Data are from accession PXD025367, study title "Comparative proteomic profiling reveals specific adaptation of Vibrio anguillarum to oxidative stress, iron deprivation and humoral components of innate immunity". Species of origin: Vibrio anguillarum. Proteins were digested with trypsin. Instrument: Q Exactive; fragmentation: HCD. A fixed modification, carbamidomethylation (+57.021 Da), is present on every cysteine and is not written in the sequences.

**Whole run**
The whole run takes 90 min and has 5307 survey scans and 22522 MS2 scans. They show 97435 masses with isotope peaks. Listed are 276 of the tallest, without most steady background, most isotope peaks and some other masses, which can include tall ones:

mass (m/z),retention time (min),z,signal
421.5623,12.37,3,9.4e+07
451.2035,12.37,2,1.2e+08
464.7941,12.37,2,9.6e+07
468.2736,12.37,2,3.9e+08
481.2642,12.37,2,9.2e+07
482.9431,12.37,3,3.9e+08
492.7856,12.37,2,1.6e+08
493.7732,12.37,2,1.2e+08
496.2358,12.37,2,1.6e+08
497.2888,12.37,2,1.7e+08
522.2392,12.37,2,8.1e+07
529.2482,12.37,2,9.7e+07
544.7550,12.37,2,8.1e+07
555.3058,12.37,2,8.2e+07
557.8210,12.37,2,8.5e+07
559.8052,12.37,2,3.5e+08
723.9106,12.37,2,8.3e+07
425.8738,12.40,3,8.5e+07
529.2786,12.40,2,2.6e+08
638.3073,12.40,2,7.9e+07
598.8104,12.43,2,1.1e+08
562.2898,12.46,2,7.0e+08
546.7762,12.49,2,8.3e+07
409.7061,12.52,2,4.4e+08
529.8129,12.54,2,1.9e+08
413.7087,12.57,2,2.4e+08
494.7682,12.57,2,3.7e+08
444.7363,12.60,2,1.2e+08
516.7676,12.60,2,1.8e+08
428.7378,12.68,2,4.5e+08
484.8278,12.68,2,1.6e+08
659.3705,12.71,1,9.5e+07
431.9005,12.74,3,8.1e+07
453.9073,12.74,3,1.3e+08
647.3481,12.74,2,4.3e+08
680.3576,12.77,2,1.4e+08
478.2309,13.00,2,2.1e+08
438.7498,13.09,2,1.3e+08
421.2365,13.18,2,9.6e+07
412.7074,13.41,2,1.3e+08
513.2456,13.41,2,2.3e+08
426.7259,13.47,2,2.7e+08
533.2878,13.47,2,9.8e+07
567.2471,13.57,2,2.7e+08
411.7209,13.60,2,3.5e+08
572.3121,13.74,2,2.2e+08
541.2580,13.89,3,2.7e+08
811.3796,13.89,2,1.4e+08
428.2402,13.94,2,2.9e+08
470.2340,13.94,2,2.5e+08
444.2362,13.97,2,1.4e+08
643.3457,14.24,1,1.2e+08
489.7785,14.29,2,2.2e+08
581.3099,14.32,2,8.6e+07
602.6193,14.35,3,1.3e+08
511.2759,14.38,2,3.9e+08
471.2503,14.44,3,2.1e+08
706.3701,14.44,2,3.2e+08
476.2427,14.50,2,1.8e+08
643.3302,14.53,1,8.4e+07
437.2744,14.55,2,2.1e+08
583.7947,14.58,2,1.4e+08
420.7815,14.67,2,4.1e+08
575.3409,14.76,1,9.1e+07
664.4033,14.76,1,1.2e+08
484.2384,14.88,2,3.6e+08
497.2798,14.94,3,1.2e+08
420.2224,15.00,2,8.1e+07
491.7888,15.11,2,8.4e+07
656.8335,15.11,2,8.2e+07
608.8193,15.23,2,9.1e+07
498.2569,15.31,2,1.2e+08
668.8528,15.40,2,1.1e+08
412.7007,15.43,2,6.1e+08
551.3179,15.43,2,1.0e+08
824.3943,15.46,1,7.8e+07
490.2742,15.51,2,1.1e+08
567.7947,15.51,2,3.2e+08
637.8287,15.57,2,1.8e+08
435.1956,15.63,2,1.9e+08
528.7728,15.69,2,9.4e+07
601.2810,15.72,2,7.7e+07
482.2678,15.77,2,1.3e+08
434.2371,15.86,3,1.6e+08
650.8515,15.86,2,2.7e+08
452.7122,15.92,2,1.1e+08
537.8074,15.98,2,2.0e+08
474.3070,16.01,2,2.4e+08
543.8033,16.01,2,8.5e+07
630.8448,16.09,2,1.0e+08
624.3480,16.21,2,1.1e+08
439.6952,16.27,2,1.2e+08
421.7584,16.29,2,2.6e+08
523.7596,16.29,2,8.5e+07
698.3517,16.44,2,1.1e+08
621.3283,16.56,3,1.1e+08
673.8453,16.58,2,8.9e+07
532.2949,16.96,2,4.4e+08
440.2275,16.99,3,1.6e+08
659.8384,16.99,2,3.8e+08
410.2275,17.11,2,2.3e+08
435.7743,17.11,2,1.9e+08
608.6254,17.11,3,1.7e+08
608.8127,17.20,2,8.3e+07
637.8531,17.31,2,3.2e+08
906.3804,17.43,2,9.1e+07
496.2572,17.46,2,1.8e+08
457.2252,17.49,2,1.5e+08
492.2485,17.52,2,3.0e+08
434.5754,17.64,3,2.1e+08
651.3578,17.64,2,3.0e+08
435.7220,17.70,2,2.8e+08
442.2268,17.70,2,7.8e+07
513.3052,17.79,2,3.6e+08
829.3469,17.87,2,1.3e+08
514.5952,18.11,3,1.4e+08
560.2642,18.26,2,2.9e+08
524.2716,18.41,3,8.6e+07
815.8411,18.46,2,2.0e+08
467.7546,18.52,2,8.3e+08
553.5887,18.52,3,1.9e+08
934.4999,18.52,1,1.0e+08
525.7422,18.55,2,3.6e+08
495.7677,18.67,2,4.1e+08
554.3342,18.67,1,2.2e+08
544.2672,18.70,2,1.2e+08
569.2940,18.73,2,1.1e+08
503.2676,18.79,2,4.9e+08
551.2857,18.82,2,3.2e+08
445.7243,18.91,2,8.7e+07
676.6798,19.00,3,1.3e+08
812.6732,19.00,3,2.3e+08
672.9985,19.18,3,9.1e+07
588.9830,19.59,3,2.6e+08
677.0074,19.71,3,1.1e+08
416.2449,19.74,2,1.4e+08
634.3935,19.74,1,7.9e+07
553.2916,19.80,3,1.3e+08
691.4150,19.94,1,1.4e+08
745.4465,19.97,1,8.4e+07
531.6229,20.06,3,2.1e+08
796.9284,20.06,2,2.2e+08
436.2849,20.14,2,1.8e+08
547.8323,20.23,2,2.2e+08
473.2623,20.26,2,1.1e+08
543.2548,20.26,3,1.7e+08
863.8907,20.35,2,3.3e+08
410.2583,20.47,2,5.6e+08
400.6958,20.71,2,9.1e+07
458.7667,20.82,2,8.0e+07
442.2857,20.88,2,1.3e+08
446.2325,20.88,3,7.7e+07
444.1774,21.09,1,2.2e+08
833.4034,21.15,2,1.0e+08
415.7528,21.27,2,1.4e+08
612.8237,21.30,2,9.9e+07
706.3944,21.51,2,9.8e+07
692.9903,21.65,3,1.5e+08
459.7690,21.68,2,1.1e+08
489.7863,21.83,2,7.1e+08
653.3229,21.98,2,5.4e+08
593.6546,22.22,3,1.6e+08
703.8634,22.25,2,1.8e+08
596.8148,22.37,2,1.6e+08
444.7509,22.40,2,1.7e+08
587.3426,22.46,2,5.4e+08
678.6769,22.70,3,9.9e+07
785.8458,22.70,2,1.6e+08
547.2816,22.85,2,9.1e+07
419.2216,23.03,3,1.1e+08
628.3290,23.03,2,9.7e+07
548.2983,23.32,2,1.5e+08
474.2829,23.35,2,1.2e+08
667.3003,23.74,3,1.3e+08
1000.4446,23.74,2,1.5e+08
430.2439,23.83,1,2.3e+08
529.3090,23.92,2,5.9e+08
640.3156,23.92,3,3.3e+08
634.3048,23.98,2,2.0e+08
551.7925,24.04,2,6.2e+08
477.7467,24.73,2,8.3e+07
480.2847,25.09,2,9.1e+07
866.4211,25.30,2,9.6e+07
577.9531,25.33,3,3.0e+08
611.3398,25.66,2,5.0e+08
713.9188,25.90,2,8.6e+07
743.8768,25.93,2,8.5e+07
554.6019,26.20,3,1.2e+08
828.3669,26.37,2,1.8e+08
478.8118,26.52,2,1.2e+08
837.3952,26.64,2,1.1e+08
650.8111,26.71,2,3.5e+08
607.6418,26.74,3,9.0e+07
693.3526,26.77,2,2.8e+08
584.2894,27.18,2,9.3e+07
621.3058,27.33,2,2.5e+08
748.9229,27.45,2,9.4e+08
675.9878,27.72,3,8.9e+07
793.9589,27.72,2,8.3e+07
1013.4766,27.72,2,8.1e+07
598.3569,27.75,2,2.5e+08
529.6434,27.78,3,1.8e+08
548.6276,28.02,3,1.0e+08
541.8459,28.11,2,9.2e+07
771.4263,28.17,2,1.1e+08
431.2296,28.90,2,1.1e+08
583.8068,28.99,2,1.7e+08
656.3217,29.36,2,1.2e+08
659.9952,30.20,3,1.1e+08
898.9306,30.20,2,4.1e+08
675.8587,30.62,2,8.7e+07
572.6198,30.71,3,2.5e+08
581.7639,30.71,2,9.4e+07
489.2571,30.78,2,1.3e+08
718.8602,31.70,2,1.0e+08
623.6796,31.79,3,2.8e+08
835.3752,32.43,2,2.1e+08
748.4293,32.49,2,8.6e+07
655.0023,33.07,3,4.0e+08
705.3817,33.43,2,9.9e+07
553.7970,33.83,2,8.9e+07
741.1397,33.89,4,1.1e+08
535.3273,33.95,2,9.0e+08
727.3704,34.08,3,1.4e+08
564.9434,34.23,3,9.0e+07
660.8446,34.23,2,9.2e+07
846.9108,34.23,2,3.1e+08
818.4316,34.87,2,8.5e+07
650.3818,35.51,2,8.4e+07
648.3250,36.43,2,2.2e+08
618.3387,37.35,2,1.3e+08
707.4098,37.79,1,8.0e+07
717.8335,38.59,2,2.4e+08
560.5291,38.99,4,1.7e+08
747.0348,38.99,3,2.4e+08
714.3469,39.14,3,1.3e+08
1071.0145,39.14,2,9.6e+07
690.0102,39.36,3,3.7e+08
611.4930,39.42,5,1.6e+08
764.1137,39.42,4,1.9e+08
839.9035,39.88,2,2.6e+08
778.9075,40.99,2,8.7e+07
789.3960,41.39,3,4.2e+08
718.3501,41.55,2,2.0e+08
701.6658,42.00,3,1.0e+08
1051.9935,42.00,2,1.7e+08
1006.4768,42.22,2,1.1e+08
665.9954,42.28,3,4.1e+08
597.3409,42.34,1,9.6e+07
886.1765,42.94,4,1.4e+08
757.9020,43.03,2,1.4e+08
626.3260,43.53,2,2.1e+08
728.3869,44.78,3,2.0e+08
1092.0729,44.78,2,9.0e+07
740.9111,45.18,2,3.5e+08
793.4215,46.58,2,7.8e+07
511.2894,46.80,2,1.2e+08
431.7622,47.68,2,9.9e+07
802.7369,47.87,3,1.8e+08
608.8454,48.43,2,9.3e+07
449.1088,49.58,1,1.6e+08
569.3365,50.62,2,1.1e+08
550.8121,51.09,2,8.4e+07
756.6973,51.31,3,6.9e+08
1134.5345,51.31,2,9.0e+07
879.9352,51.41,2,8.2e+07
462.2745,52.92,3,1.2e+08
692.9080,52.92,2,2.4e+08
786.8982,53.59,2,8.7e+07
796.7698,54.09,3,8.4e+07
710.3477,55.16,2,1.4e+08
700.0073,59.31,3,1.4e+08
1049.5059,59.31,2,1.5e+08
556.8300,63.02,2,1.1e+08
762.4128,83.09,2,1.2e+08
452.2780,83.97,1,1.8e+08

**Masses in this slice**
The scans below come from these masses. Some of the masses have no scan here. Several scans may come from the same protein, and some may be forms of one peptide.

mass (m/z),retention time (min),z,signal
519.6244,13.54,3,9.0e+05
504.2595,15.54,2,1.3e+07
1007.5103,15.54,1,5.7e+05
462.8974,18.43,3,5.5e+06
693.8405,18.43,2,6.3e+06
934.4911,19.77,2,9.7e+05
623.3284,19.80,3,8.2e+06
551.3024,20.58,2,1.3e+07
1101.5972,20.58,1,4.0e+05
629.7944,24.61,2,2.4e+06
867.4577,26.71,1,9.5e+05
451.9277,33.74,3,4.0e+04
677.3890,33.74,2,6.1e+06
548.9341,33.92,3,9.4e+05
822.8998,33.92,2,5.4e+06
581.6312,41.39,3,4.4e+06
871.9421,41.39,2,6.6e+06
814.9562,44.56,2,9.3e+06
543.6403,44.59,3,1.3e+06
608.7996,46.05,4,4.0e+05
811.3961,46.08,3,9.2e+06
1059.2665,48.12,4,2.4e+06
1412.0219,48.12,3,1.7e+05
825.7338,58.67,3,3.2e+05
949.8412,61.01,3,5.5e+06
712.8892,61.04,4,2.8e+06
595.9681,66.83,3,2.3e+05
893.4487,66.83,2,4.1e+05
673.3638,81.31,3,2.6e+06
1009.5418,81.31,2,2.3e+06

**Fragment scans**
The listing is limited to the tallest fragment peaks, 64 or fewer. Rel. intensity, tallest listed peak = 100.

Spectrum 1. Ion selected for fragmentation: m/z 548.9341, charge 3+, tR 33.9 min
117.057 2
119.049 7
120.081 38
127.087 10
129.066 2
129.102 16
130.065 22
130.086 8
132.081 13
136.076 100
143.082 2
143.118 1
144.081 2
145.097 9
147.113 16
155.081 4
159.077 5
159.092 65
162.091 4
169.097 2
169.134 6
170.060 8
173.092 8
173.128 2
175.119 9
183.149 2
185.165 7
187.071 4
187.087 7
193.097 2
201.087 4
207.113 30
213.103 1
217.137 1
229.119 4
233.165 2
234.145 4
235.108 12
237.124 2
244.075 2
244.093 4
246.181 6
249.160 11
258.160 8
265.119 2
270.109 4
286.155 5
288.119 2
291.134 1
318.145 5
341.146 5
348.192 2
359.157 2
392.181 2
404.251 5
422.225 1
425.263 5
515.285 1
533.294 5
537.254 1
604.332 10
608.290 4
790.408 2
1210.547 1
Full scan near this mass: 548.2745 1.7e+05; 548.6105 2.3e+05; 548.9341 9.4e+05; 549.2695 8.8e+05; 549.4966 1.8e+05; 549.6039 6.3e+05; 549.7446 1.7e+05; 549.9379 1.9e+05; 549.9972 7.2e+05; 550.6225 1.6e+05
What each peak is:
m/z 129.066: internal AG
m/z 129.102: y1-H2O+
m/z 130.086: y1-NH3+
m/z 136.076: imm. Y
m/z 145.097: a2+
m/z 147.113: y1+
m/z 155.081: b2-H2O+
m/z 159.077: internal SA
m/z 159.092: imm. W
m/z 173.092: b2+
m/z 187.071: internal DA
m/z 201.087: internal AE
m/z 229.119: internal ID
m/z 237.124: internal TY-CO
m/z 244.093: internal DAG
m/z 246.181: y2+
m/z 265.119: internal TY
m/z 270.109: internal AES-H2O
m/z 288.119: internal AES
m/z 318.145: b3-H2O+
m/z 359.157: internal AESA
m/z 392.181: internal YID
m/z 404.251: y4+
m/z 515.285: y5-H2O+
m/z 533.294: y5+
m/z 604.332: y6+
m/z 790.408: y7+
Top candidate: ATYIDAGYWAESAVK [secure]
Source protein: Phosphoserine aminotransferase (serC, A0AAW4AWH7)

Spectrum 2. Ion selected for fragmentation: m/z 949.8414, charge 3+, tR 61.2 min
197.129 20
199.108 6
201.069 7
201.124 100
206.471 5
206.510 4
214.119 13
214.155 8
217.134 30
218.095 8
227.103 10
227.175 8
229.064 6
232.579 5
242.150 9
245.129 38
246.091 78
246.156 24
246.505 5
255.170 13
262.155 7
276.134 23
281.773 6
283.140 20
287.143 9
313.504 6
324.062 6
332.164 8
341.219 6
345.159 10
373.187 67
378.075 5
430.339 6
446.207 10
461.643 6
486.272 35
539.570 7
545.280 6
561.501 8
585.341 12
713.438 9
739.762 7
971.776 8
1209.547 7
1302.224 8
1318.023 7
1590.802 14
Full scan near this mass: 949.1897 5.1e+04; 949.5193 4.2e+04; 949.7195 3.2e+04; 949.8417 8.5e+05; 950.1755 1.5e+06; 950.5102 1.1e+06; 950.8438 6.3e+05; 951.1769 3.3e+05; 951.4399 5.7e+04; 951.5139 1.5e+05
What each peak is:
m/z 201.124: b2+
m/z 246.156: y2+
m/z 332.164: b3+
m/z 341.219: internal QLV
m/z 345.159: internal MNV
m/z 373.187: internal PFQ
m/z 446.207: b4+
m/z 486.272: internal PFQL
m/z 545.280: b5+
m/z 585.341: internal PFQLV
m/z 713.438: internal PFQLVK
m/z 1590.802: y14+
Top candidate: SLMNVPFQLVKPELDSTFLELAEAR [favoured]
Source protein: Phosphoserine aminotransferase (serC, A0AAW4AWH7), if the peptide is right

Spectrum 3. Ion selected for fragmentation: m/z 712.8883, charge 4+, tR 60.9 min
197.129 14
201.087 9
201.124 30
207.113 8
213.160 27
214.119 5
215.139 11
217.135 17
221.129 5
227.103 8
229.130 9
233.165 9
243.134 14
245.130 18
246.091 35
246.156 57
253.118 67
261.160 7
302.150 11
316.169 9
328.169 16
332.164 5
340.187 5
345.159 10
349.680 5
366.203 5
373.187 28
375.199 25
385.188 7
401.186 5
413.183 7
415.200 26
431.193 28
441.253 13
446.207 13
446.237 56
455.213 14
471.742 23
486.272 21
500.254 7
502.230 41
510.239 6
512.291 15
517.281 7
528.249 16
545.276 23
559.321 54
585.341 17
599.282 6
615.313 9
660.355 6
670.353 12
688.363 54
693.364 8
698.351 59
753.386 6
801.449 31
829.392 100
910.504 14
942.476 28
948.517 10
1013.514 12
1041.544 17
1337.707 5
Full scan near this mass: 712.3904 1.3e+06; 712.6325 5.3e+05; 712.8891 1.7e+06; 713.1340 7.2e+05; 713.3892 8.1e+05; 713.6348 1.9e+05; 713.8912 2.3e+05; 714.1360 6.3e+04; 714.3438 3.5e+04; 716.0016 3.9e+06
What each peak is:
m/z 201.124: b2+
m/z 229.130: y2-NH3+
m/z 246.156: y2+
m/z 332.164: b3+
m/z 340.187: internal PEL
m/z 345.159: internal MNV
m/z 373.187: internal PFQ
m/z 375.199: y3+
m/z 446.207: b4+
m/z 446.237: y4+
m/z 455.213: internal PELD
m/z 486.272: internal PFQL
m/z 517.281: a5+
m/z 528.249: b5-NH3+
m/z 545.276: b5+
m/z 559.321: y5+
m/z 585.341: internal PFQLV
m/z 670.353: y6-H2O+
m/z 688.363: y6+
m/z 801.449: y7+
m/z 948.517: y8+
m/z 1013.514: b9-NH3+
Top candidate: SLMNVPFQLVKPELDSTFLELAEAR via the M+1 peak [probable]
Source protein: Phosphoserine aminotransferase (serC, A0AAW4AWH7)

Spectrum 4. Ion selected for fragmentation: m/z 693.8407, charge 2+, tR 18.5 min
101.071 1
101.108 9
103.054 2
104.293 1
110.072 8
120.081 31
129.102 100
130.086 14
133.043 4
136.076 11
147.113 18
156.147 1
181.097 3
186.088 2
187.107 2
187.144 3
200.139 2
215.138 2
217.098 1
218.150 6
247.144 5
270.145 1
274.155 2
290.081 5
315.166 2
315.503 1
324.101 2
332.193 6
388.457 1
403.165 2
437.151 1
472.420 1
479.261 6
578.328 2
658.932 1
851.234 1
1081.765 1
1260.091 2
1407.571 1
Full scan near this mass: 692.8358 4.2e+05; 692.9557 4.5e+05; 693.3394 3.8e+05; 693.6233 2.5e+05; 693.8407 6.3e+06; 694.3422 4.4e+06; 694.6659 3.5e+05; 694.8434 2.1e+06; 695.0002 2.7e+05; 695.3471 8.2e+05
What each peak is:
m/z 101.108: a1+
m/z 120.081: imm. F
m/z 129.102: y1-H2O+
m/z 130.086: y1-NH3+
m/z 133.043: imm. C(cam)
m/z 136.076: imm. Y
m/z 147.113: y1+
m/z 186.088: internal NA
m/z 200.139: y2-H2O+
m/z 218.150: y2+
m/z 247.144: internal VF
m/z 274.155: b2-H2O+
m/z 290.081: internal CE
m/z 315.166: y3-NH3+
m/z 324.101: internal YC
m/z 332.193: y3+
m/z 403.165: internal CEI
m/z 479.261: y4+
m/z 578.328: y5+
Top candidate: KYCEIDVFNAK [secure]
Source protein: Phosphoserine aminotransferase (serC, A0AAW4AWH7)

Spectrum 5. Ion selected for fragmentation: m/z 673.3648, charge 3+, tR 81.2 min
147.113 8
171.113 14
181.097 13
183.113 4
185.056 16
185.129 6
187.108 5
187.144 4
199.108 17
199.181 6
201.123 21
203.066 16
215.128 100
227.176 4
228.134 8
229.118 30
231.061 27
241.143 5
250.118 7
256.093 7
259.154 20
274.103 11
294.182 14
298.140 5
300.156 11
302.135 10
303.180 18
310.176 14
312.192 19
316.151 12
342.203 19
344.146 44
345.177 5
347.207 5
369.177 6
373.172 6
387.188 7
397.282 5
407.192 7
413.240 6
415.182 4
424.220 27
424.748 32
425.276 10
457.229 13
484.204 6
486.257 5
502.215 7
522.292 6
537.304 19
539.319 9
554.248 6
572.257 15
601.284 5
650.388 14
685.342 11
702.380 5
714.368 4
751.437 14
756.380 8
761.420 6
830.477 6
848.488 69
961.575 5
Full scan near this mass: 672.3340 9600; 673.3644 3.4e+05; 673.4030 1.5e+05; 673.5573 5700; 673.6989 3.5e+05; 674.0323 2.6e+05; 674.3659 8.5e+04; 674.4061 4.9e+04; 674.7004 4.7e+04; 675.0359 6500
What each peak is:
m/z 147.113: y1+
m/z 171.113: internal PT-CO
m/z 181.097: internal PT-H2O
m/z 185.129: internal LA
m/z 199.108: internal PT
m/z 199.181: internal LL-CO
m/z 201.123: internal DL-CO
m/z 203.066: a2+
m/z 227.176: internal LL
m/z 228.134: internal LN
m/z 229.118: internal DL
m/z 231.061: b2+
m/z 256.093: internal ASD-H2O
m/z 274.103: internal ASD
m/z 294.182: internal LPT-H2O
m/z 300.156: internal DLA
m/z 302.135: internal SDV
m/z 310.176: y2+
m/z 312.192: internal LPT
m/z 316.151: a3+
m/z 342.203: internal DLL
m/z 344.146: b3+
m/z 373.172: internal ASDV
m/z 387.188: internal DLAS
m/z 407.192: y3-NH3+
m/z 413.240: internal LDLA
m/z 424.220: y3+
m/z 424.748: y7++
m/z 425.276: internal LPTI
m/z 457.229: b4+
m/z 537.304: y4+
m/z 539.319: internal PTILN
m/z 554.248: b5-H2O+
m/z 572.257: b5+
m/z 650.388: y5+
m/z 685.342: b6+
m/z 702.380: internal PTILNY
m/z 751.437: y6+
m/z 756.380: b7+
m/z 830.477: y7-H2O+
m/z 848.488: y7+
m/z 961.575: y8+
Top candidate: DDLLDLASDVLPTILNYK [secure]
Source protein: Phosphoserine aminotransferase (serC, A0AAW4AWH7)

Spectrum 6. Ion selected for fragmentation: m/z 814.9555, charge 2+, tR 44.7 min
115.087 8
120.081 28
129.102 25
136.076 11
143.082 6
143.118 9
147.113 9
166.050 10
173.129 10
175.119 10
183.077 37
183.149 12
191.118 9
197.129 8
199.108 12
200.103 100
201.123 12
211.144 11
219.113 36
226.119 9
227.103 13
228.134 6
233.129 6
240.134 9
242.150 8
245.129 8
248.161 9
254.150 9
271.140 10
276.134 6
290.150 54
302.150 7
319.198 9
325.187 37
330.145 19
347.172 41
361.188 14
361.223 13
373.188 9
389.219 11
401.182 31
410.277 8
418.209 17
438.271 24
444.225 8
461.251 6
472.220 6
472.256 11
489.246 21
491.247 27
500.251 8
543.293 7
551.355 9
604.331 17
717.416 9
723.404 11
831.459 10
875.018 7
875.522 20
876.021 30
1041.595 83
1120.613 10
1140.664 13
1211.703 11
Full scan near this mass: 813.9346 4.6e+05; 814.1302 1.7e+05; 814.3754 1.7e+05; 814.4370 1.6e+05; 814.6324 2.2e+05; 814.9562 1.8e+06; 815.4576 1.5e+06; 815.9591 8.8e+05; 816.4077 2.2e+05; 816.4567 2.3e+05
What each peak is:
m/z 115.087: internal AA-CO
m/z 120.081: imm. F
m/z 129.102: y1-H2O+
m/z 143.082: internal AA
m/z 147.113: y1+
m/z 183.077: b2-NH3+
m/z 183.149: internal PL-CO
m/z 191.118: internal FA-CO
m/z 197.129: internal VP
m/z 200.103: b2+
m/z 211.144: internal PL
m/z 219.113: internal FA
m/z 228.134: internal LN
m/z 242.150: internal AAV
m/z 248.161: y2+
m/z 276.134: internal QF
m/z 290.150: internal FAA
m/z 319.198: y3+
m/z 325.187: internal PLN
m/z 330.145: b3-NH3+
m/z 347.172: b3+
m/z 389.219: internal FAAV
m/z 401.182: b4-NH3+
m/z 418.209: b4+
m/z 438.271: internal PLNL
m/z 461.251: a5+
m/z 472.220: b5-NH3+
m/z 489.246: b5+
m/z 491.247: y5+
m/z 551.355: internal PLNLL
m/z 604.331: y6+
m/z 717.416: y7+
m/z 831.459: y8+
m/z 1041.595: y10+
m/z 1140.664: y11+
m/z 1211.703: y12+
Top candidate: AQFAAVPLNLLGDATK [secure]
Source protein: Phosphoserine aminotransferase (serC, A0AAW4AWH7)

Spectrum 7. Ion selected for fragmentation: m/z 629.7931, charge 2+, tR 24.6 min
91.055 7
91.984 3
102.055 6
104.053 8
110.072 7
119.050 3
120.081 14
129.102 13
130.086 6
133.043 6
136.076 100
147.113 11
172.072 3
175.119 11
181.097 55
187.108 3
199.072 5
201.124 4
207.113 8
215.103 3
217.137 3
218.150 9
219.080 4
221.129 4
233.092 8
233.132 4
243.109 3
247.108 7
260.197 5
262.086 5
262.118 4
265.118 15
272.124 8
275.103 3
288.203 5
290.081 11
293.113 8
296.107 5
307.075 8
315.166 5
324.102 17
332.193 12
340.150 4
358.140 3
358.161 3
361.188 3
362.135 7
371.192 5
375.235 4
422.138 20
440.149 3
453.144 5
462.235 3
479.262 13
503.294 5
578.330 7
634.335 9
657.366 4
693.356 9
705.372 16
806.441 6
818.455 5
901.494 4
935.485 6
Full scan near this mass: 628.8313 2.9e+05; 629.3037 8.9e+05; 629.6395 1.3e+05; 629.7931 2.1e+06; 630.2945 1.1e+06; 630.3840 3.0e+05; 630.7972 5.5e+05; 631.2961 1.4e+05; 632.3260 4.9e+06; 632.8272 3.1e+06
Relative to scan 4, the neutral mass is about 128.10 Da lighter. The peaks in common include that scan's y1+, y2+, y3+, y4+ and y5+.
What each peak is:
m/z 102.055: imm. E
m/z 120.081: imm. F
m/z 129.102: y1-H2O+
m/z 130.086: y1-NH3+
m/z 133.043: imm. C(cam)
m/z 136.076: imm. Y
m/z 147.113: y1+
m/z 187.108: internal DV-CO
m/z 201.124: y2-NH3+
m/z 215.103: internal DV
m/z 218.150: y2+
m/z 262.086: internal CE-CO
m/z 262.118: internal FN
m/z 290.081: internal CE
m/z 296.107: a2+
m/z 315.166: y3-NH3+
m/z 324.102: b2+
m/z 332.193: y3+
m/z 340.150: internal EID-H2O
m/z 358.161: internal EID
m/z 361.188: internal VFN
m/z 453.144: b3+
m/z 462.235: y4-NH3+
m/z 479.262: y4+
m/z 578.330: y5+
m/z 693.356: y6+
m/z 806.441: y7+
m/z 935.485: y8+
Top candidate: YCEIDVFNAK [secure]
Source protein: Phosphoserine aminotransferase (serC, A0AAW4AWH7)

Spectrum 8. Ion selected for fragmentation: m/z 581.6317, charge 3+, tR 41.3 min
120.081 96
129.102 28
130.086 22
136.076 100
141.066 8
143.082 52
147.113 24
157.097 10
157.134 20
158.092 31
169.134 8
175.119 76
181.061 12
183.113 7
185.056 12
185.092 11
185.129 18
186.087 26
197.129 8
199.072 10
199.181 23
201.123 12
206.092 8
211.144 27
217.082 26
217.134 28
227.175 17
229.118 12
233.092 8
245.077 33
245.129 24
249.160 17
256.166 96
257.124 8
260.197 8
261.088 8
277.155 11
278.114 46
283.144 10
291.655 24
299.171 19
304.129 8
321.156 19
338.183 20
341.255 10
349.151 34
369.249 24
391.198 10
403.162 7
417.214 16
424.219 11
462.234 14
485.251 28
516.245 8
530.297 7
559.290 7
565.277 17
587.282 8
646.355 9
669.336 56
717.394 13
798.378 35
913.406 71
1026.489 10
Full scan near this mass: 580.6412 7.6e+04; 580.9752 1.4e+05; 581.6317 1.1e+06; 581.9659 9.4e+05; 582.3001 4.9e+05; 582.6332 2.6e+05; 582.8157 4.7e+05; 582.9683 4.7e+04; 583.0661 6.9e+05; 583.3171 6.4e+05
What each peak is:
m/z 120.081: imm. F
m/z 136.076: imm. Y
m/z 143.082: b2+
m/z 157.097: internal SP-CO
m/z 157.134: internal AL-CO
m/z 158.092: y1-NH3+
m/z 175.119: y1+
m/z 185.092: internal SP
m/z 185.129: internal AL
m/z 186.087: internal NA
m/z 199.072: internal ES-H2O
m/z 199.181: internal LL-CO
m/z 201.123: internal ID-CO
m/z 217.082: internal ES
m/z 217.134: internal PF-CO
m/z 227.175: internal LL
m/z 229.118: internal ID
m/z 245.077: internal DE
m/z 245.129: internal PF
m/z 249.160: internal LY-CO
m/z 256.166: b3+
m/z 277.155: internal LY
m/z 278.114: internal YN
m/z 283.144: y4-NH3++
m/z 291.655: y4++
m/z 299.171: internal NAI
m/z 321.156: y2-NH3+
m/z 338.183: y2+
m/z 341.255: a4+
m/z 349.151: internal YNA
m/z 369.249: b4+
m/z 391.198: internal LYN
m/z 462.234: internal LYNA
m/z 485.251: y3+
m/z 565.277: y4-NH3+
m/z 646.355: b6+
m/z 669.336: y5+
m/z 717.394: b7+
m/z 798.378: y6+
m/z 913.406: y7+
m/z 1026.489: y8+
Top candidate: AALLYNAIDESPFYR [secure]
Source protein: Phosphoserine aminotransferase (serC, A0AAW4AWH7)

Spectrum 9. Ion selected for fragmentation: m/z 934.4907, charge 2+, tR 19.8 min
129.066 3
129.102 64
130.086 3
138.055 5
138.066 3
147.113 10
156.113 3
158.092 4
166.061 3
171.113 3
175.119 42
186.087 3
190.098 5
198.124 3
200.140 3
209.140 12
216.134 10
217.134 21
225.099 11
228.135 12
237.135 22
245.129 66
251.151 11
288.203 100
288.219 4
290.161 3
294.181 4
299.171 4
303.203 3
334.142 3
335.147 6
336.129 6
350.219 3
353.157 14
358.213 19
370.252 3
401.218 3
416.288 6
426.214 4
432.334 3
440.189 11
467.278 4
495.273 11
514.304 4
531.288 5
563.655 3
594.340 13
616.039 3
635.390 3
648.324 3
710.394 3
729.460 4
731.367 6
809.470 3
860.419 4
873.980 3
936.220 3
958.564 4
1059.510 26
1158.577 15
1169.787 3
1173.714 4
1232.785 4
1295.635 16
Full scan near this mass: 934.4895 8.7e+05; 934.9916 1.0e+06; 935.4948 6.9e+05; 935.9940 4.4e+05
What each peak is:
m/z 158.092: y1-NH3+
m/z 175.119: y1+
m/z 198.124: b2-H2O+
m/z 216.134: b2+
m/z 288.203: y2+
m/z 299.171: internal VAQ
m/z 350.219: internal IHV
m/z 358.213: internal PFI
m/z 495.273: internal PFIH
m/z 531.288: y4+
m/z 594.340: internal PFIHV
m/z 648.324: y11++
m/z 710.394: b6+
m/z 731.367: y6+
m/z 809.470: b7+
m/z 860.419: y7+
m/z 1059.510: y9+
m/z 1158.577: y10+
m/z 1295.635: y11+
Top candidate: SKPFIHVAQEAEQDLR [probable]
Source protein: Phosphoserine aminotransferase (serC, A0AAW4AWH7)

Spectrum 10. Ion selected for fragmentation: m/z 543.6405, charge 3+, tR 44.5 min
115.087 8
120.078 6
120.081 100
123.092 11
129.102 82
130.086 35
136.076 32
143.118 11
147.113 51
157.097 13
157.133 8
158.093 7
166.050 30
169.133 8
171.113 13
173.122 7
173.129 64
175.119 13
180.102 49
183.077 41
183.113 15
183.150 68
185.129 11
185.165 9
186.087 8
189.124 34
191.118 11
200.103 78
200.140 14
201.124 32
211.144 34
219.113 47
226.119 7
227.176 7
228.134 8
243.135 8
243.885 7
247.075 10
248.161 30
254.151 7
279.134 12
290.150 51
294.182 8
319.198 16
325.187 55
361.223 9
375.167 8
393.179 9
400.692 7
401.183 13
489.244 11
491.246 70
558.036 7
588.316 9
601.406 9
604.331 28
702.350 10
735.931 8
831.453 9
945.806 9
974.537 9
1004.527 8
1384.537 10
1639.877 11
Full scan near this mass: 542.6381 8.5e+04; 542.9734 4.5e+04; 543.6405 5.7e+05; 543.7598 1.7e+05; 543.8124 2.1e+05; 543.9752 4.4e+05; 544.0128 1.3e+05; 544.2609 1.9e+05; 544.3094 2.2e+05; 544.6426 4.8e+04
The same neutral mass as scan 6, in a different charge state and at about the same time. Recurring here: scan 6's b2+, b5+, y1+, y2+, y3+, y5+, y6+ and y8+.
What each peak is:
m/z 120.081: imm. F
m/z 129.102: y1-H2O+
m/z 130.086: y1-NH3+
m/z 147.113: y1+
m/z 183.077: b2-NH3+
m/z 200.103: b2+
m/z 248.161: y2+
m/z 290.150: internal FAA
m/z 319.198: y3+
m/z 325.187: internal PLN
m/z 401.183: b4-NH3+
m/z 489.244: b5+
m/z 491.246: y5+
m/z 588.316: b6+
m/z 604.331: y6+
m/z 831.453: y8+
Top candidate: AQFAAVPLNLLGDATK [secure]
Source protein: Phosphoserine aminotransferase (serC, A0AAW4AWH7)

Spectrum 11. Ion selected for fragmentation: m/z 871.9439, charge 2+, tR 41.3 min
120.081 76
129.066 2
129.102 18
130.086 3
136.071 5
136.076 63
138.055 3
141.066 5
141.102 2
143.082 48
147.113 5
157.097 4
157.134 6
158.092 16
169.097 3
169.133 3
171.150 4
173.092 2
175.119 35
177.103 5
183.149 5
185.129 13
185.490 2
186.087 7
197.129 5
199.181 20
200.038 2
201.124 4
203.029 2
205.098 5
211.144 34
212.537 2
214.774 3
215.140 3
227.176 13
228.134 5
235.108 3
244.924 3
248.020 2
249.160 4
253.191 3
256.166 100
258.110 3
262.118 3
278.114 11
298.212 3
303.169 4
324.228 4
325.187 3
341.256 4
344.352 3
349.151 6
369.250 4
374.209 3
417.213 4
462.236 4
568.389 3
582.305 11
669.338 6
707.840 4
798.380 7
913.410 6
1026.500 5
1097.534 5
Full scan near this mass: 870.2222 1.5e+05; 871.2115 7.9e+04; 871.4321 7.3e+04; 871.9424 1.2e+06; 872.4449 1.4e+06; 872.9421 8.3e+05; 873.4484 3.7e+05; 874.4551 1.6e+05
The same neutral mass as scan 8, at another charge and at about the same time. Recurring here: that scan's b2+, b3+, b4+, y1+, y5+, y6+, y7+ and y8+.
What each peak is:
m/z 120.081: imm. F
m/z 136.076: imm. Y
m/z 143.082: b2+
m/z 157.134: internal AL-CO
m/z 158.092: y1-NH3+
m/z 175.119: y1+
m/z 185.129: internal AL
m/z 186.087: internal NA
m/z 199.181: internal LL-CO
m/z 227.176: internal LL
m/z 256.166: b3+
m/z 278.114: internal YN
m/z 298.212: internal ALL
m/z 341.256: a4+
m/z 349.151: internal YNA
m/z 369.250: b4+
m/z 462.236: internal LYNA
m/z 582.305: y4+
m/z 669.338: y5+
m/z 798.380: y6+
m/z 913.410: y7+
m/z 1026.500: y8+
m/z 1097.534: y9+
Top candidate: AALLYNAIDESPFYR [secure]
Source protein: Phosphoserine aminotransferase (serC, A0AAW4AWH7)

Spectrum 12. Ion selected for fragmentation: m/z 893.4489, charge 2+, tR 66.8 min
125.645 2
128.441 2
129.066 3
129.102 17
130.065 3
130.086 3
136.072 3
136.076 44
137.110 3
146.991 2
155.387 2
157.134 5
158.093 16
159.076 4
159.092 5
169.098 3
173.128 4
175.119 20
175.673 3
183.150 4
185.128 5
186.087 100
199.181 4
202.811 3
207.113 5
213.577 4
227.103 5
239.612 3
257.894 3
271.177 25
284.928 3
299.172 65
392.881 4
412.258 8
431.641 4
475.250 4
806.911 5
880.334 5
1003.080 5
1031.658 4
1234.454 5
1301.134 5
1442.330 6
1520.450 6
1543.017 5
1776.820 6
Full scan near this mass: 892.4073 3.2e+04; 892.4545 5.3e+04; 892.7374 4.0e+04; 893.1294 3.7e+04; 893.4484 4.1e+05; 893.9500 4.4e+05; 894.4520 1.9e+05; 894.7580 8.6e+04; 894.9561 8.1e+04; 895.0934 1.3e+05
What each peak is: no ion series assigned
Top candidate: no confident match

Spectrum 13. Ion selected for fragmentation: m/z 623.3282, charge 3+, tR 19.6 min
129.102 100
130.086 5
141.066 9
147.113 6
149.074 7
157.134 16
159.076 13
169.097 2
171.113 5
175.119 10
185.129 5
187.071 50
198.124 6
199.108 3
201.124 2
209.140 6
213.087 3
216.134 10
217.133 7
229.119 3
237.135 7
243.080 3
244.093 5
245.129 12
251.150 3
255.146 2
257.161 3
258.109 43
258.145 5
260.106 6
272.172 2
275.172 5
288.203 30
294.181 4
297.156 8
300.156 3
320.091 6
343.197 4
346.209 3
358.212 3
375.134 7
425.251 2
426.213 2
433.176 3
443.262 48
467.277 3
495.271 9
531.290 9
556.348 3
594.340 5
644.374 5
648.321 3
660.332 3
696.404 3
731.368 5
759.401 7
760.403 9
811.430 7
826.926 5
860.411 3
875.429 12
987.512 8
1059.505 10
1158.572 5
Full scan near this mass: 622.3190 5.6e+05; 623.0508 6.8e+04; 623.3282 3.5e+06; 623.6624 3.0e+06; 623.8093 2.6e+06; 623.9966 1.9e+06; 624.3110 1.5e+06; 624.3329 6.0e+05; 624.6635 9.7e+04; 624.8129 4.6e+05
Same neutral mass as scan 9, at another charge and at about the same time. Recurring here: that scan's y1+, y2+, y4+, y6+, y7+, y9+, y10+ and y11++.
What each peak is:
m/z 175.119: y1+
m/z 198.124: b2-H2O+
m/z 199.108: b2-NH3+
m/z 216.134: b2+
m/z 288.203: y2+
m/z 531.290: y4+
m/z 648.321: y11++
m/z 660.332: y5+
m/z 731.368: y6+
m/z 826.926: y14++
m/z 860.411: y7+
m/z 1059.505: y9+
m/z 1158.572: y10+
Top candidate: SKPFIHVAQEAEQDLR [secure]
Source protein: Phosphoserine aminotransferase (serC, A0AAW4AWH7)
Another precursor seems to contribute: MQDIDLSATPR [z=2] - b2+ 260.106, y2+ 272.172, b3+ 375.134, y6+ 644.374, y7+ 759.401, y9+ 987.512

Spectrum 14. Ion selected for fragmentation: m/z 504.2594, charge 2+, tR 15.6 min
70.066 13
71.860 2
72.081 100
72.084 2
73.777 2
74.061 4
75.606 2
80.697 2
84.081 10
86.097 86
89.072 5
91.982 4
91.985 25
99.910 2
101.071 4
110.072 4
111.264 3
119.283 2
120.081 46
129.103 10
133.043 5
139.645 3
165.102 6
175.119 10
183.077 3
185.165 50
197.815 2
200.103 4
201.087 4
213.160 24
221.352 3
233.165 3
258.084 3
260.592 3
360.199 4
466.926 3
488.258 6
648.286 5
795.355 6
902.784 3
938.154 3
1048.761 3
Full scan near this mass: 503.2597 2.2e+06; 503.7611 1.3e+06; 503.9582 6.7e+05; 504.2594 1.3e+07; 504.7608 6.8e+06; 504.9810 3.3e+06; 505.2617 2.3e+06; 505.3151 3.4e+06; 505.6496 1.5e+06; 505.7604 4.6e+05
What each peak is:
m/z 72.081: imm. V
m/z 86.097: imm. L/I
m/z 101.071: imm. Q
m/z 120.081: imm. F
m/z 133.043: imm. C(cam)
m/z 175.119: y1+
m/z 185.165: a2+
m/z 213.160: b2+
m/z 360.199: y4+
m/z 488.258: y5+
m/z 648.286: y6+
m/z 795.355: y7+
Top candidate: VLFCQGGAR [secure]
Source protein: Phosphoserine aminotransferase (serC, A0AAW4AWH7)

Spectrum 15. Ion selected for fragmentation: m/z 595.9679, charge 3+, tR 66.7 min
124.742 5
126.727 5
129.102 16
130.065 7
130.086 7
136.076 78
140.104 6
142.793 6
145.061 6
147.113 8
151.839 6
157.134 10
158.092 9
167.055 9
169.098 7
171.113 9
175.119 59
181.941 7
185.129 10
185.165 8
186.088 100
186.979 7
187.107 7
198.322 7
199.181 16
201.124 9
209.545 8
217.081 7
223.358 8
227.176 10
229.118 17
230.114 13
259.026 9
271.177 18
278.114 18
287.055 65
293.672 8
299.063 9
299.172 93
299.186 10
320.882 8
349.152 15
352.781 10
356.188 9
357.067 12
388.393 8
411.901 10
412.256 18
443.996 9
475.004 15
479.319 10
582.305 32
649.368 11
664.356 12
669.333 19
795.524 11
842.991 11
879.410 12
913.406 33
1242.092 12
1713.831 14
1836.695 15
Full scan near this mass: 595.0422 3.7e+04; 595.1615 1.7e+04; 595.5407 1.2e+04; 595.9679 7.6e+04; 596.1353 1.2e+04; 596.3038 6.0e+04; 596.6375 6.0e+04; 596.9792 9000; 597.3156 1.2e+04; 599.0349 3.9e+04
Against scan 8, the neutral mass is about 43.01 Da heavier. The peaks in common include that scan's y1+, y5+ and y7+. Shifted by that mass: that scan's b2+ to 186.088, b3+ to 299.172, b4+ to 412.256.
What each peak is:
m/z 136.076: imm. Y
m/z 157.134: internal AL-CO
m/z 158.092: a2+
m/z 175.119: y1+
m/z 185.129: internal AL
m/z 186.088: b2+
m/z 199.181: internal LL-CO
m/z 201.124: internal ID-CO
m/z 217.081: internal ES
m/z 227.176: internal LL
m/z 229.118: internal ID
m/z 271.177: a3+
m/z 278.114: internal YN
m/z 299.172: b3+
m/z 349.152: internal YNA
m/z 412.256: b4+
m/z 582.305: y4+
m/z 669.333: y5+
m/z 913.406: y7+
Top candidate: [+43.0058]-AALLYNAIDESPFYR [probable]
Source protein: Phosphoserine aminotransferase (serC, A0AAW4AWH7)

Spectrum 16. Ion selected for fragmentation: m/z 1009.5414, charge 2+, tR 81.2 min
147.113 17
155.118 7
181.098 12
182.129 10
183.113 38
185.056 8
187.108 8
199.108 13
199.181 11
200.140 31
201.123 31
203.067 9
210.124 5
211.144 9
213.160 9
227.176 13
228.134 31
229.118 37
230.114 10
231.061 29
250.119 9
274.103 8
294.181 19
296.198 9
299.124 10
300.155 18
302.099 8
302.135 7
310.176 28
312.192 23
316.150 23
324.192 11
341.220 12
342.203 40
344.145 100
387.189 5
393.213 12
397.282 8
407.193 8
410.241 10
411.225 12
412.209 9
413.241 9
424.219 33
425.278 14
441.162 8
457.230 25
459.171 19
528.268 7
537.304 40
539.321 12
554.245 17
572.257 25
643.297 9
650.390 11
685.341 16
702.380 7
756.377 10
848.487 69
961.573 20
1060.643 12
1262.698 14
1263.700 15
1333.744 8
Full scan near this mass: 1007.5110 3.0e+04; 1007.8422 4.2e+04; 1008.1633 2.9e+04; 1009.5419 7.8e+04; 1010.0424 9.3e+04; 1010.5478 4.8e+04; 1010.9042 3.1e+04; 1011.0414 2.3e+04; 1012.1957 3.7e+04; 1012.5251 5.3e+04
Same neutral mass as scan 5, in a different charge state and at about the same time. Recurring here: that scan's b7+, y1+, y2+, y3+, y4+, y5+, y7+ and y8+.
What each peak is:
m/z 147.113: y1+
m/z 181.098: internal PT-H2O
m/z 199.108: internal PT
m/z 199.181: internal LL-CO
m/z 200.140: internal LN-CO
m/z 201.123: internal DL-CO
m/z 203.067: a2+
m/z 211.144: internal LP
m/z 213.160: internal VL
m/z 227.176: internal LL
m/z 228.134: internal LN
m/z 229.118: internal DL
m/z 231.061: b2+
m/z 274.103: internal ASD
m/z 294.181: internal LPT-H2O
m/z 300.155: internal DLA
m/z 302.135: internal SDV
m/z 310.176: y2+
m/z 312.192: internal LPT
m/z 316.150: a3+
m/z 341.220: internal ILN
m/z 342.203: internal DLL
m/z 344.145: b3+
m/z 387.189: internal DLAS
m/z 407.193: y3-NH3+
m/z 413.241: internal LDLA
m/z 424.219: y3+
m/z 425.278: internal LPTI
m/z 457.230: b4+
m/z 537.304: y4+
m/z 539.321: internal PTILN
m/z 554.245: b5-H2O+
m/z 572.257: b5+
m/z 650.390: y5+
m/z 685.341: b6+
m/z 702.380: internal PTILNY
m/z 756.377: b7+
m/z 848.487: y7+
m/z 961.573: y8+
m/z 1060.643: y9+
m/z 1262.698: y11+
m/z 1263.700: y11+ M+1
m/z 1333.744: y12+
Top candidate: DDLLDLASDVLPTILNYK [secure]
Source protein: Phosphoserine aminotransferase (serC, A0AAW4AWH7)

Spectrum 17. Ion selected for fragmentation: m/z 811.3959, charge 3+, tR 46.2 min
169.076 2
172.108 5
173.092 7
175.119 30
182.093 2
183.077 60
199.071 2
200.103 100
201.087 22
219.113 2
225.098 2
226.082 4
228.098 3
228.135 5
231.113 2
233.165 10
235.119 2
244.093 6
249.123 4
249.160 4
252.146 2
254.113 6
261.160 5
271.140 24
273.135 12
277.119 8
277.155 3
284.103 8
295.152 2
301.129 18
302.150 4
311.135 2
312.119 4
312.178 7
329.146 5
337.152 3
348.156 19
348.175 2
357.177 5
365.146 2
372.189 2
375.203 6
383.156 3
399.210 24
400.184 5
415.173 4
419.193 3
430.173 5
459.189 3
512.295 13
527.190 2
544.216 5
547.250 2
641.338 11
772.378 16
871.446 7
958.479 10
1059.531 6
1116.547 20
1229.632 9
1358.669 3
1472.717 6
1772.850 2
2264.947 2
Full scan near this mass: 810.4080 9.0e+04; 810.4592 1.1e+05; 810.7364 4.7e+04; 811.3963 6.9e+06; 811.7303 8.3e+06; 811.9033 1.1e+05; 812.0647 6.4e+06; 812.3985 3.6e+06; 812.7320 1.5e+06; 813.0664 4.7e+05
What each peak is:
m/z 172.108: a2+
m/z 173.092: internal AE-CO
m/z 175.119: y1+
m/z 182.093: b2-H2O+
m/z 183.077: b2-NH3+
m/z 200.103: b2+
m/z 201.087: internal AE
m/z 225.098: internal SH
m/z 226.082: internal NE-H2O
m/z 228.135: internal IN
m/z 233.165: internal FI-CO
m/z 244.093: internal NE
m/z 249.123: internal EF-CO
m/z 254.113: b3-NH3+
m/z 261.160: internal FI
m/z 271.140: b3+
m/z 273.135: internal NW-CO
m/z 277.119: internal EF
m/z 295.152: y2-NH3+
m/z 301.129: internal NW
m/z 311.135: internal QAE-H2O
m/z 312.178: y2+
m/z 329.146: internal QAE
m/z 348.156: internal AEF
m/z 357.177: internal NEL
m/z 372.189: a4+
m/z 375.203: internal FIN
m/z 383.156: b4-NH3+
m/z 399.210: y3+
m/z 400.184: b4+
m/z 415.173: internal NWN
m/z 419.193: internal TSVM
m/z 430.173: internal WNE
m/z 512.295: y4+
m/z 544.216: internal NWNE
m/z 547.250: b5+
m/z 641.338: y5+
m/z 772.378: y6+
m/z 871.446: y7+
m/z 958.479: y8+
m/z 1059.531: y9+
m/z 1116.547: y10+
m/z 1229.632: y11+
m/z 1358.669: y12+
m/z 1472.717: y13+
m/z 1772.850: y15+
Top candidate: AQAEFINWNELGTSVMEISHR [secure]
Source protein: Phosphoserine aminotransferase (serC, A0AAW4AWH7)

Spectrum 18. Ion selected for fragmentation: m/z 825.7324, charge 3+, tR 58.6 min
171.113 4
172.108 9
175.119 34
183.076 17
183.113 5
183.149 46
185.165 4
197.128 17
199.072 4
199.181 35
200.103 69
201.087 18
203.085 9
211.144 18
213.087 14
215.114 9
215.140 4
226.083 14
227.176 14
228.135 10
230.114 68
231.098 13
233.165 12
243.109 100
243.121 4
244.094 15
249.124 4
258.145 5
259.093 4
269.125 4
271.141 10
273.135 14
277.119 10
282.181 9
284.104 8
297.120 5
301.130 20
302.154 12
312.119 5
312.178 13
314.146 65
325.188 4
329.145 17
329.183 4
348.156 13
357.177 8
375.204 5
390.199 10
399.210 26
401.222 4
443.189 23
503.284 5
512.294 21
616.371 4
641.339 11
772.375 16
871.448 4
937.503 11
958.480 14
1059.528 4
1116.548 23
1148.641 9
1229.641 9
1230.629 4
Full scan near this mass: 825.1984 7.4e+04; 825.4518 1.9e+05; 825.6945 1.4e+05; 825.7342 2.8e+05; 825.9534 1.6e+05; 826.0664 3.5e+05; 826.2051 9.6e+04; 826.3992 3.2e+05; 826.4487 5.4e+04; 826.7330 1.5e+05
Relative to scan 17, the neutral mass is about 43.01 Da heavier. Recurring here: that scan's y4+, y5+, y6+, y7+, y8+, y9+, y10+ and y11+. Moved by the same mass: that scan's b2+ to 243.109, b3+ to 314.146, b4+ to 443.189.
What each peak is:
m/z 175.119: y1+
m/z 215.114: a2+
m/z 226.083: b2-NH3+
m/z 243.109: b2+
m/z 297.120: b3-NH3+
m/z 312.178: y2+
m/z 314.146: b3+
m/z 329.145: internal QAE
m/z 348.156: internal AEF
m/z 357.177: internal NEL
m/z 375.204: internal FIN
m/z 390.199: internal EFI
m/z 399.210: y3+
m/z 443.189: b4+
m/z 512.294: y4+
m/z 641.339: y5+
m/z 772.375: y6+
m/z 871.448: y7+
m/z 958.480: y8+
m/z 1059.528: y9+
m/z 1116.548: y10+
m/z 1229.641: y11+
Top candidate: [+43.0058]-AQAEFINWNELGTSVMEISHR [probable]
Source protein: Phosphoserine aminotransferase (serC, A0AAW4AWH7)

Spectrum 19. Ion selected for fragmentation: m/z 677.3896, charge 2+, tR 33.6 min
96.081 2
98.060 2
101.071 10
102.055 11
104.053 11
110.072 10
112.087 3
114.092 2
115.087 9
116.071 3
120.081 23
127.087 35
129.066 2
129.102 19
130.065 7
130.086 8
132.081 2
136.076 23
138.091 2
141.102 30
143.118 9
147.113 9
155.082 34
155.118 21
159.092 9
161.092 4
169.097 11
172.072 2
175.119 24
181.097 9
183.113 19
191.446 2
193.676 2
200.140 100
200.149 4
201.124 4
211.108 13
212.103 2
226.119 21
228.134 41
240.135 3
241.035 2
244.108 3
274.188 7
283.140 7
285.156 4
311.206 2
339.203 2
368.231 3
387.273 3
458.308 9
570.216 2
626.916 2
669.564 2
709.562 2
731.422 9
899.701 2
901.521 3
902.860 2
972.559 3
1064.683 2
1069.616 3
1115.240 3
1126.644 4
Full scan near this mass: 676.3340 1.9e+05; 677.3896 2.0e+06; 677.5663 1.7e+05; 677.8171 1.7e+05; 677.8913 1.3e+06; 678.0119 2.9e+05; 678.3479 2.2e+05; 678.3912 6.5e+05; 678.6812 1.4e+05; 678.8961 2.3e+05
What each peak is:
m/z 112.087: imm. R-NH3
m/z 175.119: y1+
m/z 200.140: a2+
m/z 211.108: b2-NH3+
m/z 226.119: internal GPA
m/z 228.134: b2+
m/z 274.188: y2+
m/z 283.140: internal GPAG
m/z 285.156: b3+
m/z 339.203: internal IGPA
m/z 387.273: y3+
m/z 458.308: y4+
m/z 731.422: y6+
m/z 901.521: y8+
m/z 972.559: y9+
m/z 1069.616: y10+
m/z 1126.644: y11+
Top candidate: NIGPAGICIAIVR [secure]
Source protein: Phosphoserine aminotransferase (serC, A0AAW4AWH7)

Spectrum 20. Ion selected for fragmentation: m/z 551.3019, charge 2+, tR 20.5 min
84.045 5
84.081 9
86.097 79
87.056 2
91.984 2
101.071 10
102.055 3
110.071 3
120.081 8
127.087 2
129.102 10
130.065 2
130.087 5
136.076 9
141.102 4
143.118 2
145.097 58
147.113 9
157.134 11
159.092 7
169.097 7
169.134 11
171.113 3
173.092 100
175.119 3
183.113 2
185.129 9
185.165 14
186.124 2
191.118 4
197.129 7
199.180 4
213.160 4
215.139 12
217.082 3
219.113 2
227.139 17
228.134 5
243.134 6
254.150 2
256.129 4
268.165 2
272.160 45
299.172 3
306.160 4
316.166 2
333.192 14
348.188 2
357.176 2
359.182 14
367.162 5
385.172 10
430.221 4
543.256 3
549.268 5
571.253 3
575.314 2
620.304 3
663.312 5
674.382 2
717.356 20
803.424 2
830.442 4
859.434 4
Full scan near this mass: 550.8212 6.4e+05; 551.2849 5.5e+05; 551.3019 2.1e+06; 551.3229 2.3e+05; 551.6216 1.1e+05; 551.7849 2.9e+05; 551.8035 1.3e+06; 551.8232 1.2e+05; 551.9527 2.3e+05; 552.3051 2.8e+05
What each peak is:
m/z 84.045: imm. E-H2O
m/z 84.081: imm. K-NH3
m/z 86.097: imm. L/I
m/z 102.055: imm. E
m/z 129.102: y1-H2O+
m/z 130.087: y1-NH3+
m/z 141.102: internal PA-CO
m/z 143.118: internal AV-CO
m/z 145.097: a2+
m/z 147.113: y1+
m/z 159.092: imm. W
m/z 169.097: internal PA
m/z 171.113: internal AV
m/z 173.092: b2+
m/z 185.165: internal VL-CO
m/z 213.160: internal VL
m/z 217.082: internal SE
m/z 254.150: b3-H2O+
m/z 256.129: internal PAS
m/z 272.160: b3+
m/z 316.166: y2-NH3+
m/z 333.192: y2+
m/z 359.182: y6++
m/z 385.172: internal PASE
m/z 549.268: y4+
m/z 571.253: internal PASEW
m/z 620.304: y5+
m/z 717.356: y6+
m/z 830.442: y7+
Top candidate: TAVLPASEWK [secure]
Source protein: Phosphoserine aminotransferase (serC, A0AAW4AWH7)

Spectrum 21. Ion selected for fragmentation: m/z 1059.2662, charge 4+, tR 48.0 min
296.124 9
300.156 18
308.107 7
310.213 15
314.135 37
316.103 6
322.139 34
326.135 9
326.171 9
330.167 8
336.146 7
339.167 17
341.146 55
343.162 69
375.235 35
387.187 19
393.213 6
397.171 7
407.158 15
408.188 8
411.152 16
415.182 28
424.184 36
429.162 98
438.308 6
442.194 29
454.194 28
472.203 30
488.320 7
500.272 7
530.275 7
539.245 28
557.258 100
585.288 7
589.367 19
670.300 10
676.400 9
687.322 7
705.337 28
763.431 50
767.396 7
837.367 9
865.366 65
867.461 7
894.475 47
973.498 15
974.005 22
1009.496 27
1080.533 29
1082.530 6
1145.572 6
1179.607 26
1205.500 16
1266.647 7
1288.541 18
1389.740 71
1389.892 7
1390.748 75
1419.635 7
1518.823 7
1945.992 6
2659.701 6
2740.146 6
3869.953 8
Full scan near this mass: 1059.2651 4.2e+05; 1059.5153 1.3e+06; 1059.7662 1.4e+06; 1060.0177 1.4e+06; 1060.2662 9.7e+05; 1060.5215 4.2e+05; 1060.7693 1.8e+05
What each peak is:
m/z 296.124: internal PDT-H2O
m/z 300.156: internal GIE
m/z 310.213: internal PIV
m/z 314.135: internal PDT
m/z 322.139: b3+
m/z 326.171: internal DLP
m/z 330.167: internal TID
m/z 341.146: internal PNE
m/z 343.162: internal IND
m/z 375.235: y3+
m/z 387.187: internal TIDG
m/z 407.158: internal MSST
m/z 415.182: internal DGIE
m/z 424.184: b7-H2O++
m/z 429.162: internal PDTD
m/z 438.308: internal KPIV
m/z 442.194: internal PNET
m/z 472.203: internal EIND
m/z 488.320: y4+
m/z 557.258: internal PDTDK
m/z 589.367: y5+
m/z 670.300: internal PNETID
m/z 676.400: y6+
m/z 687.322: b6-H2O+
m/z 705.337: b6+
m/z 763.431: y7+
m/z 837.367: a7+
m/z 865.366: b7+
m/z 867.461: y16++
m/z 894.475: y8+
m/z 973.498: y18++
m/z 974.005: y18++ M+1
m/z 1009.496: y9+
m/z 1080.533: y10+
m/z 1179.607: y11+
m/z 1205.500: b10+
m/z 1288.541: b11-H2O+
m/z 1389.740: y13+
m/z 1390.748: y13+ M+1
m/z 1419.635: b12+
m/z 1945.992: y18+
Top candidate: SAYVHFCPNETIDGIEINDLPDTDKPIVADMSSTILSR [probable]
Source protein: Phosphoserine aminotransferase (serC, A0AAW4AWH7)

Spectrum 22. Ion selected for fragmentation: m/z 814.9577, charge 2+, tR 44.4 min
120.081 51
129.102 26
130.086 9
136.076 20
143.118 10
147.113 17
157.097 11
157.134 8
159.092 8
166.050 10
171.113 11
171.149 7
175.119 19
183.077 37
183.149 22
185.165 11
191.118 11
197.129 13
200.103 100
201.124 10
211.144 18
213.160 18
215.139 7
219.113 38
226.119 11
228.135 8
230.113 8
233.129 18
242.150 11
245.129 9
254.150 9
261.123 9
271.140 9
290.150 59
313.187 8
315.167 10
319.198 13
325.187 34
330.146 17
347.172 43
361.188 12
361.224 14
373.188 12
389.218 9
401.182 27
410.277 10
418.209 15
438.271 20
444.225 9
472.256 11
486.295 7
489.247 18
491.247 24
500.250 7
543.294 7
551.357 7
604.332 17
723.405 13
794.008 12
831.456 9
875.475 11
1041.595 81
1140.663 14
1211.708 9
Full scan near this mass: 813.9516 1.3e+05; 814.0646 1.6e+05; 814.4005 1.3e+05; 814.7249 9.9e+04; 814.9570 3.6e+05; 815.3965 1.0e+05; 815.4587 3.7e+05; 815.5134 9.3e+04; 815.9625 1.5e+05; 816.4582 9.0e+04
The same neutral mass as scan 10, in a different charge state and at about the same time. Recurring here: that scan's b2+, b5+, y1+, y3+, y5+, y6+ and y8+.
What each peak is:
m/z 120.081: imm. F
m/z 129.102: y1-H2O+
m/z 130.086: y1-NH3+
m/z 143.118: internal AV-CO
m/z 147.113: y1+
m/z 171.113: internal AV
m/z 183.077: b2-NH3+
m/z 183.149: internal PL-CO
m/z 191.118: internal FA-CO
m/z 197.129: internal VP
m/z 200.103: b2+
m/z 211.144: internal PL
m/z 219.113: internal FA
m/z 228.135: internal LN
m/z 242.150: internal AAV
m/z 290.150: internal FAA
m/z 319.198: y3+
m/z 325.187: internal PLN
m/z 330.146: b3-NH3+
m/z 347.172: b3+
m/z 389.218: internal FAAV
m/z 401.182: b4-NH3+
m/z 418.209: b4+
m/z 438.271: internal PLNL
m/z 489.247: b5+
m/z 491.247: y5+
m/z 551.357: internal PLNLL
m/z 604.332: y6+
m/z 831.456: y8+
m/z 1041.595: y10+
m/z 1140.663: y11+
m/z 1211.708: y12+
Top candidate: AQFAAVPLNLLGDATK [secure]
Source protein: Phosphoserine aminotransferase (serC, A0AAW4AWH7)

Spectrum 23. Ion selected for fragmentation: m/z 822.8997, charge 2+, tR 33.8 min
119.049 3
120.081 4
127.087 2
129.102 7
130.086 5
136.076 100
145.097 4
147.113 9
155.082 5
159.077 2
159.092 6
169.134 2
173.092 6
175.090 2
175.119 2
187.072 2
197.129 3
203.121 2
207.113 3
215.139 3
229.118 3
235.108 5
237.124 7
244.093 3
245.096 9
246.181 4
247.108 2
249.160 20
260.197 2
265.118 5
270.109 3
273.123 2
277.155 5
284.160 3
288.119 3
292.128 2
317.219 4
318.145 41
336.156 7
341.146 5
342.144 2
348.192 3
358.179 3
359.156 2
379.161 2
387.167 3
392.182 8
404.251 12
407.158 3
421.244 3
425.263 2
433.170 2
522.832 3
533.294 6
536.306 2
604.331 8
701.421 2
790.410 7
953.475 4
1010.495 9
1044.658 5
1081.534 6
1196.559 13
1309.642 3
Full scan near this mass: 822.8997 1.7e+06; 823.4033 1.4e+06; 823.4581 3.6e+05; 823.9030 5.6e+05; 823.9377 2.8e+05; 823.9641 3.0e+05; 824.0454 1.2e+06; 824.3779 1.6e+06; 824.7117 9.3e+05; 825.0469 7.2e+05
The same neutral mass as scan 1, in a different charge state and at about the same time. The peaks in common include that scan's b2+, y1+, y2+, y4+, y5+, y6+ and y7+.
What each peak is:
m/z 129.102: y1-H2O+
m/z 130.086: y1-NH3+
m/z 136.076: imm. Y
m/z 145.097: a2+
m/z 147.113: y1+
m/z 155.082: b2-H2O+
m/z 159.077: internal SA
m/z 159.092: imm. W
m/z 173.092: b2+
m/z 187.072: internal DA
m/z 229.118: internal ID
m/z 237.124: internal TY-CO
m/z 244.093: internal DAG
m/z 246.181: y2+
m/z 247.108: internal TY-H2O
m/z 249.160: internal YI-CO
m/z 265.118: internal TY
m/z 270.109: internal AES-H2O
m/z 277.155: internal YI
m/z 288.119: internal AES
m/z 292.128: internal AGY
m/z 317.219: y3+
m/z 318.145: b3-H2O+
m/z 336.156: b3+
m/z 359.156: internal AESA
m/z 387.167: internal WAE
m/z 392.182: internal YID
m/z 404.251: y4+
m/z 407.158: internal DAGY
m/z 533.294: y5+
m/z 604.331: y6+
m/z 790.410: y7+
m/z 953.475: y8+
m/z 1010.495: y9+
m/z 1081.534: y10+
m/z 1196.559: y11+
m/z 1309.642: y12+
Top candidate: ATYIDAGYWAESAVK [secure]
Source protein: Phosphoserine aminotransferase (serC, A0AAW4AWH7)

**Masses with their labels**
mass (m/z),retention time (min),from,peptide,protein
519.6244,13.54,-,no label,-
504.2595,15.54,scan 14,VLFCQGGAR,serC
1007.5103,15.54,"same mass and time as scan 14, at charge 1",VLFCQGGAR,serC
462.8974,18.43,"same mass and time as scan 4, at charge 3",KYCEIDVFNAK,serC
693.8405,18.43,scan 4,KYCEIDVFNAK,serC
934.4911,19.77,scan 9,SKPFIHVAQEAEQDLR,serC
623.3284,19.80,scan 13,SKPFIHVAQEAEQDLR,serC
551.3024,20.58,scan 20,TAVLPASEWK,serC
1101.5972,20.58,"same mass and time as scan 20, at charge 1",TAVLPASEWK,serC
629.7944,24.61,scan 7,YCEIDVFNAK,serC
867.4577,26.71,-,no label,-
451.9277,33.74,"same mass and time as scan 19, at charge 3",NIGPAGICIAIVR,serC
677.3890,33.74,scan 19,NIGPAGICIAIVR,serC
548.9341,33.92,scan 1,ATYIDAGYWAESAVK,serC
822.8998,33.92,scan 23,ATYIDAGYWAESAVK,serC
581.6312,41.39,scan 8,AALLYNAIDESPFYR,serC
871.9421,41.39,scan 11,AALLYNAIDESPFYR,serC
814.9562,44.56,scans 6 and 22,AQFAAVPLNLLGDATK,serC
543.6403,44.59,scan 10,AQFAAVPLNLLGDATK,serC
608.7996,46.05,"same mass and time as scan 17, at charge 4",AQAEFINWNELGTSVMEISHR,serC
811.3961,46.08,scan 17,AQAEFINWNELGTSVMEISHR,serC
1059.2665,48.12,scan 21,SAYVHFCPNETIDGIEINDLPDTDKPIVADMSSTILSR,serC
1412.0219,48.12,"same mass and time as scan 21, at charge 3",SAYVHFCPNETIDGIEINDLPDTDKPIVADMSSTILSR,serC
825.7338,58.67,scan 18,[+43.0058]-AQAEFINWNELGTSVMEISHR,serC
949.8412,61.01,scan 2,SLMNVPFQLVKPELDSTFLELAEAR (uncertain),"serC, if the peptide is right"
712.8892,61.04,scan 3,SLMNVPFQLVKPELDSTFLELAEAR via the M+1 peak,serC
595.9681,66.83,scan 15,[+43.0058]-AALLYNAIDESPFYR,serC
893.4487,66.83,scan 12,no label,-
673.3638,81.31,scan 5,DDLLDLASDVLPTILNYK,serC
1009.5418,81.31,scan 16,DDLLDLASDVLPTILNYK,serC

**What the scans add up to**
- Scans 1, 3, 4, 5, 6, 7, 8, 9, 10, 11, 13, 14, 15, 16, 17, 18, 19, 20, 21, 22 and 23: 13 peptides of Phosphoserine aminotransferase (serC, A0AAW4AWH7). These scans cover residues 42-78, 89-128, 132-142, 149-158, 163-200, 217-247, 291-305 and 314-338 of its 380 residues. Scan 2 may belong here too.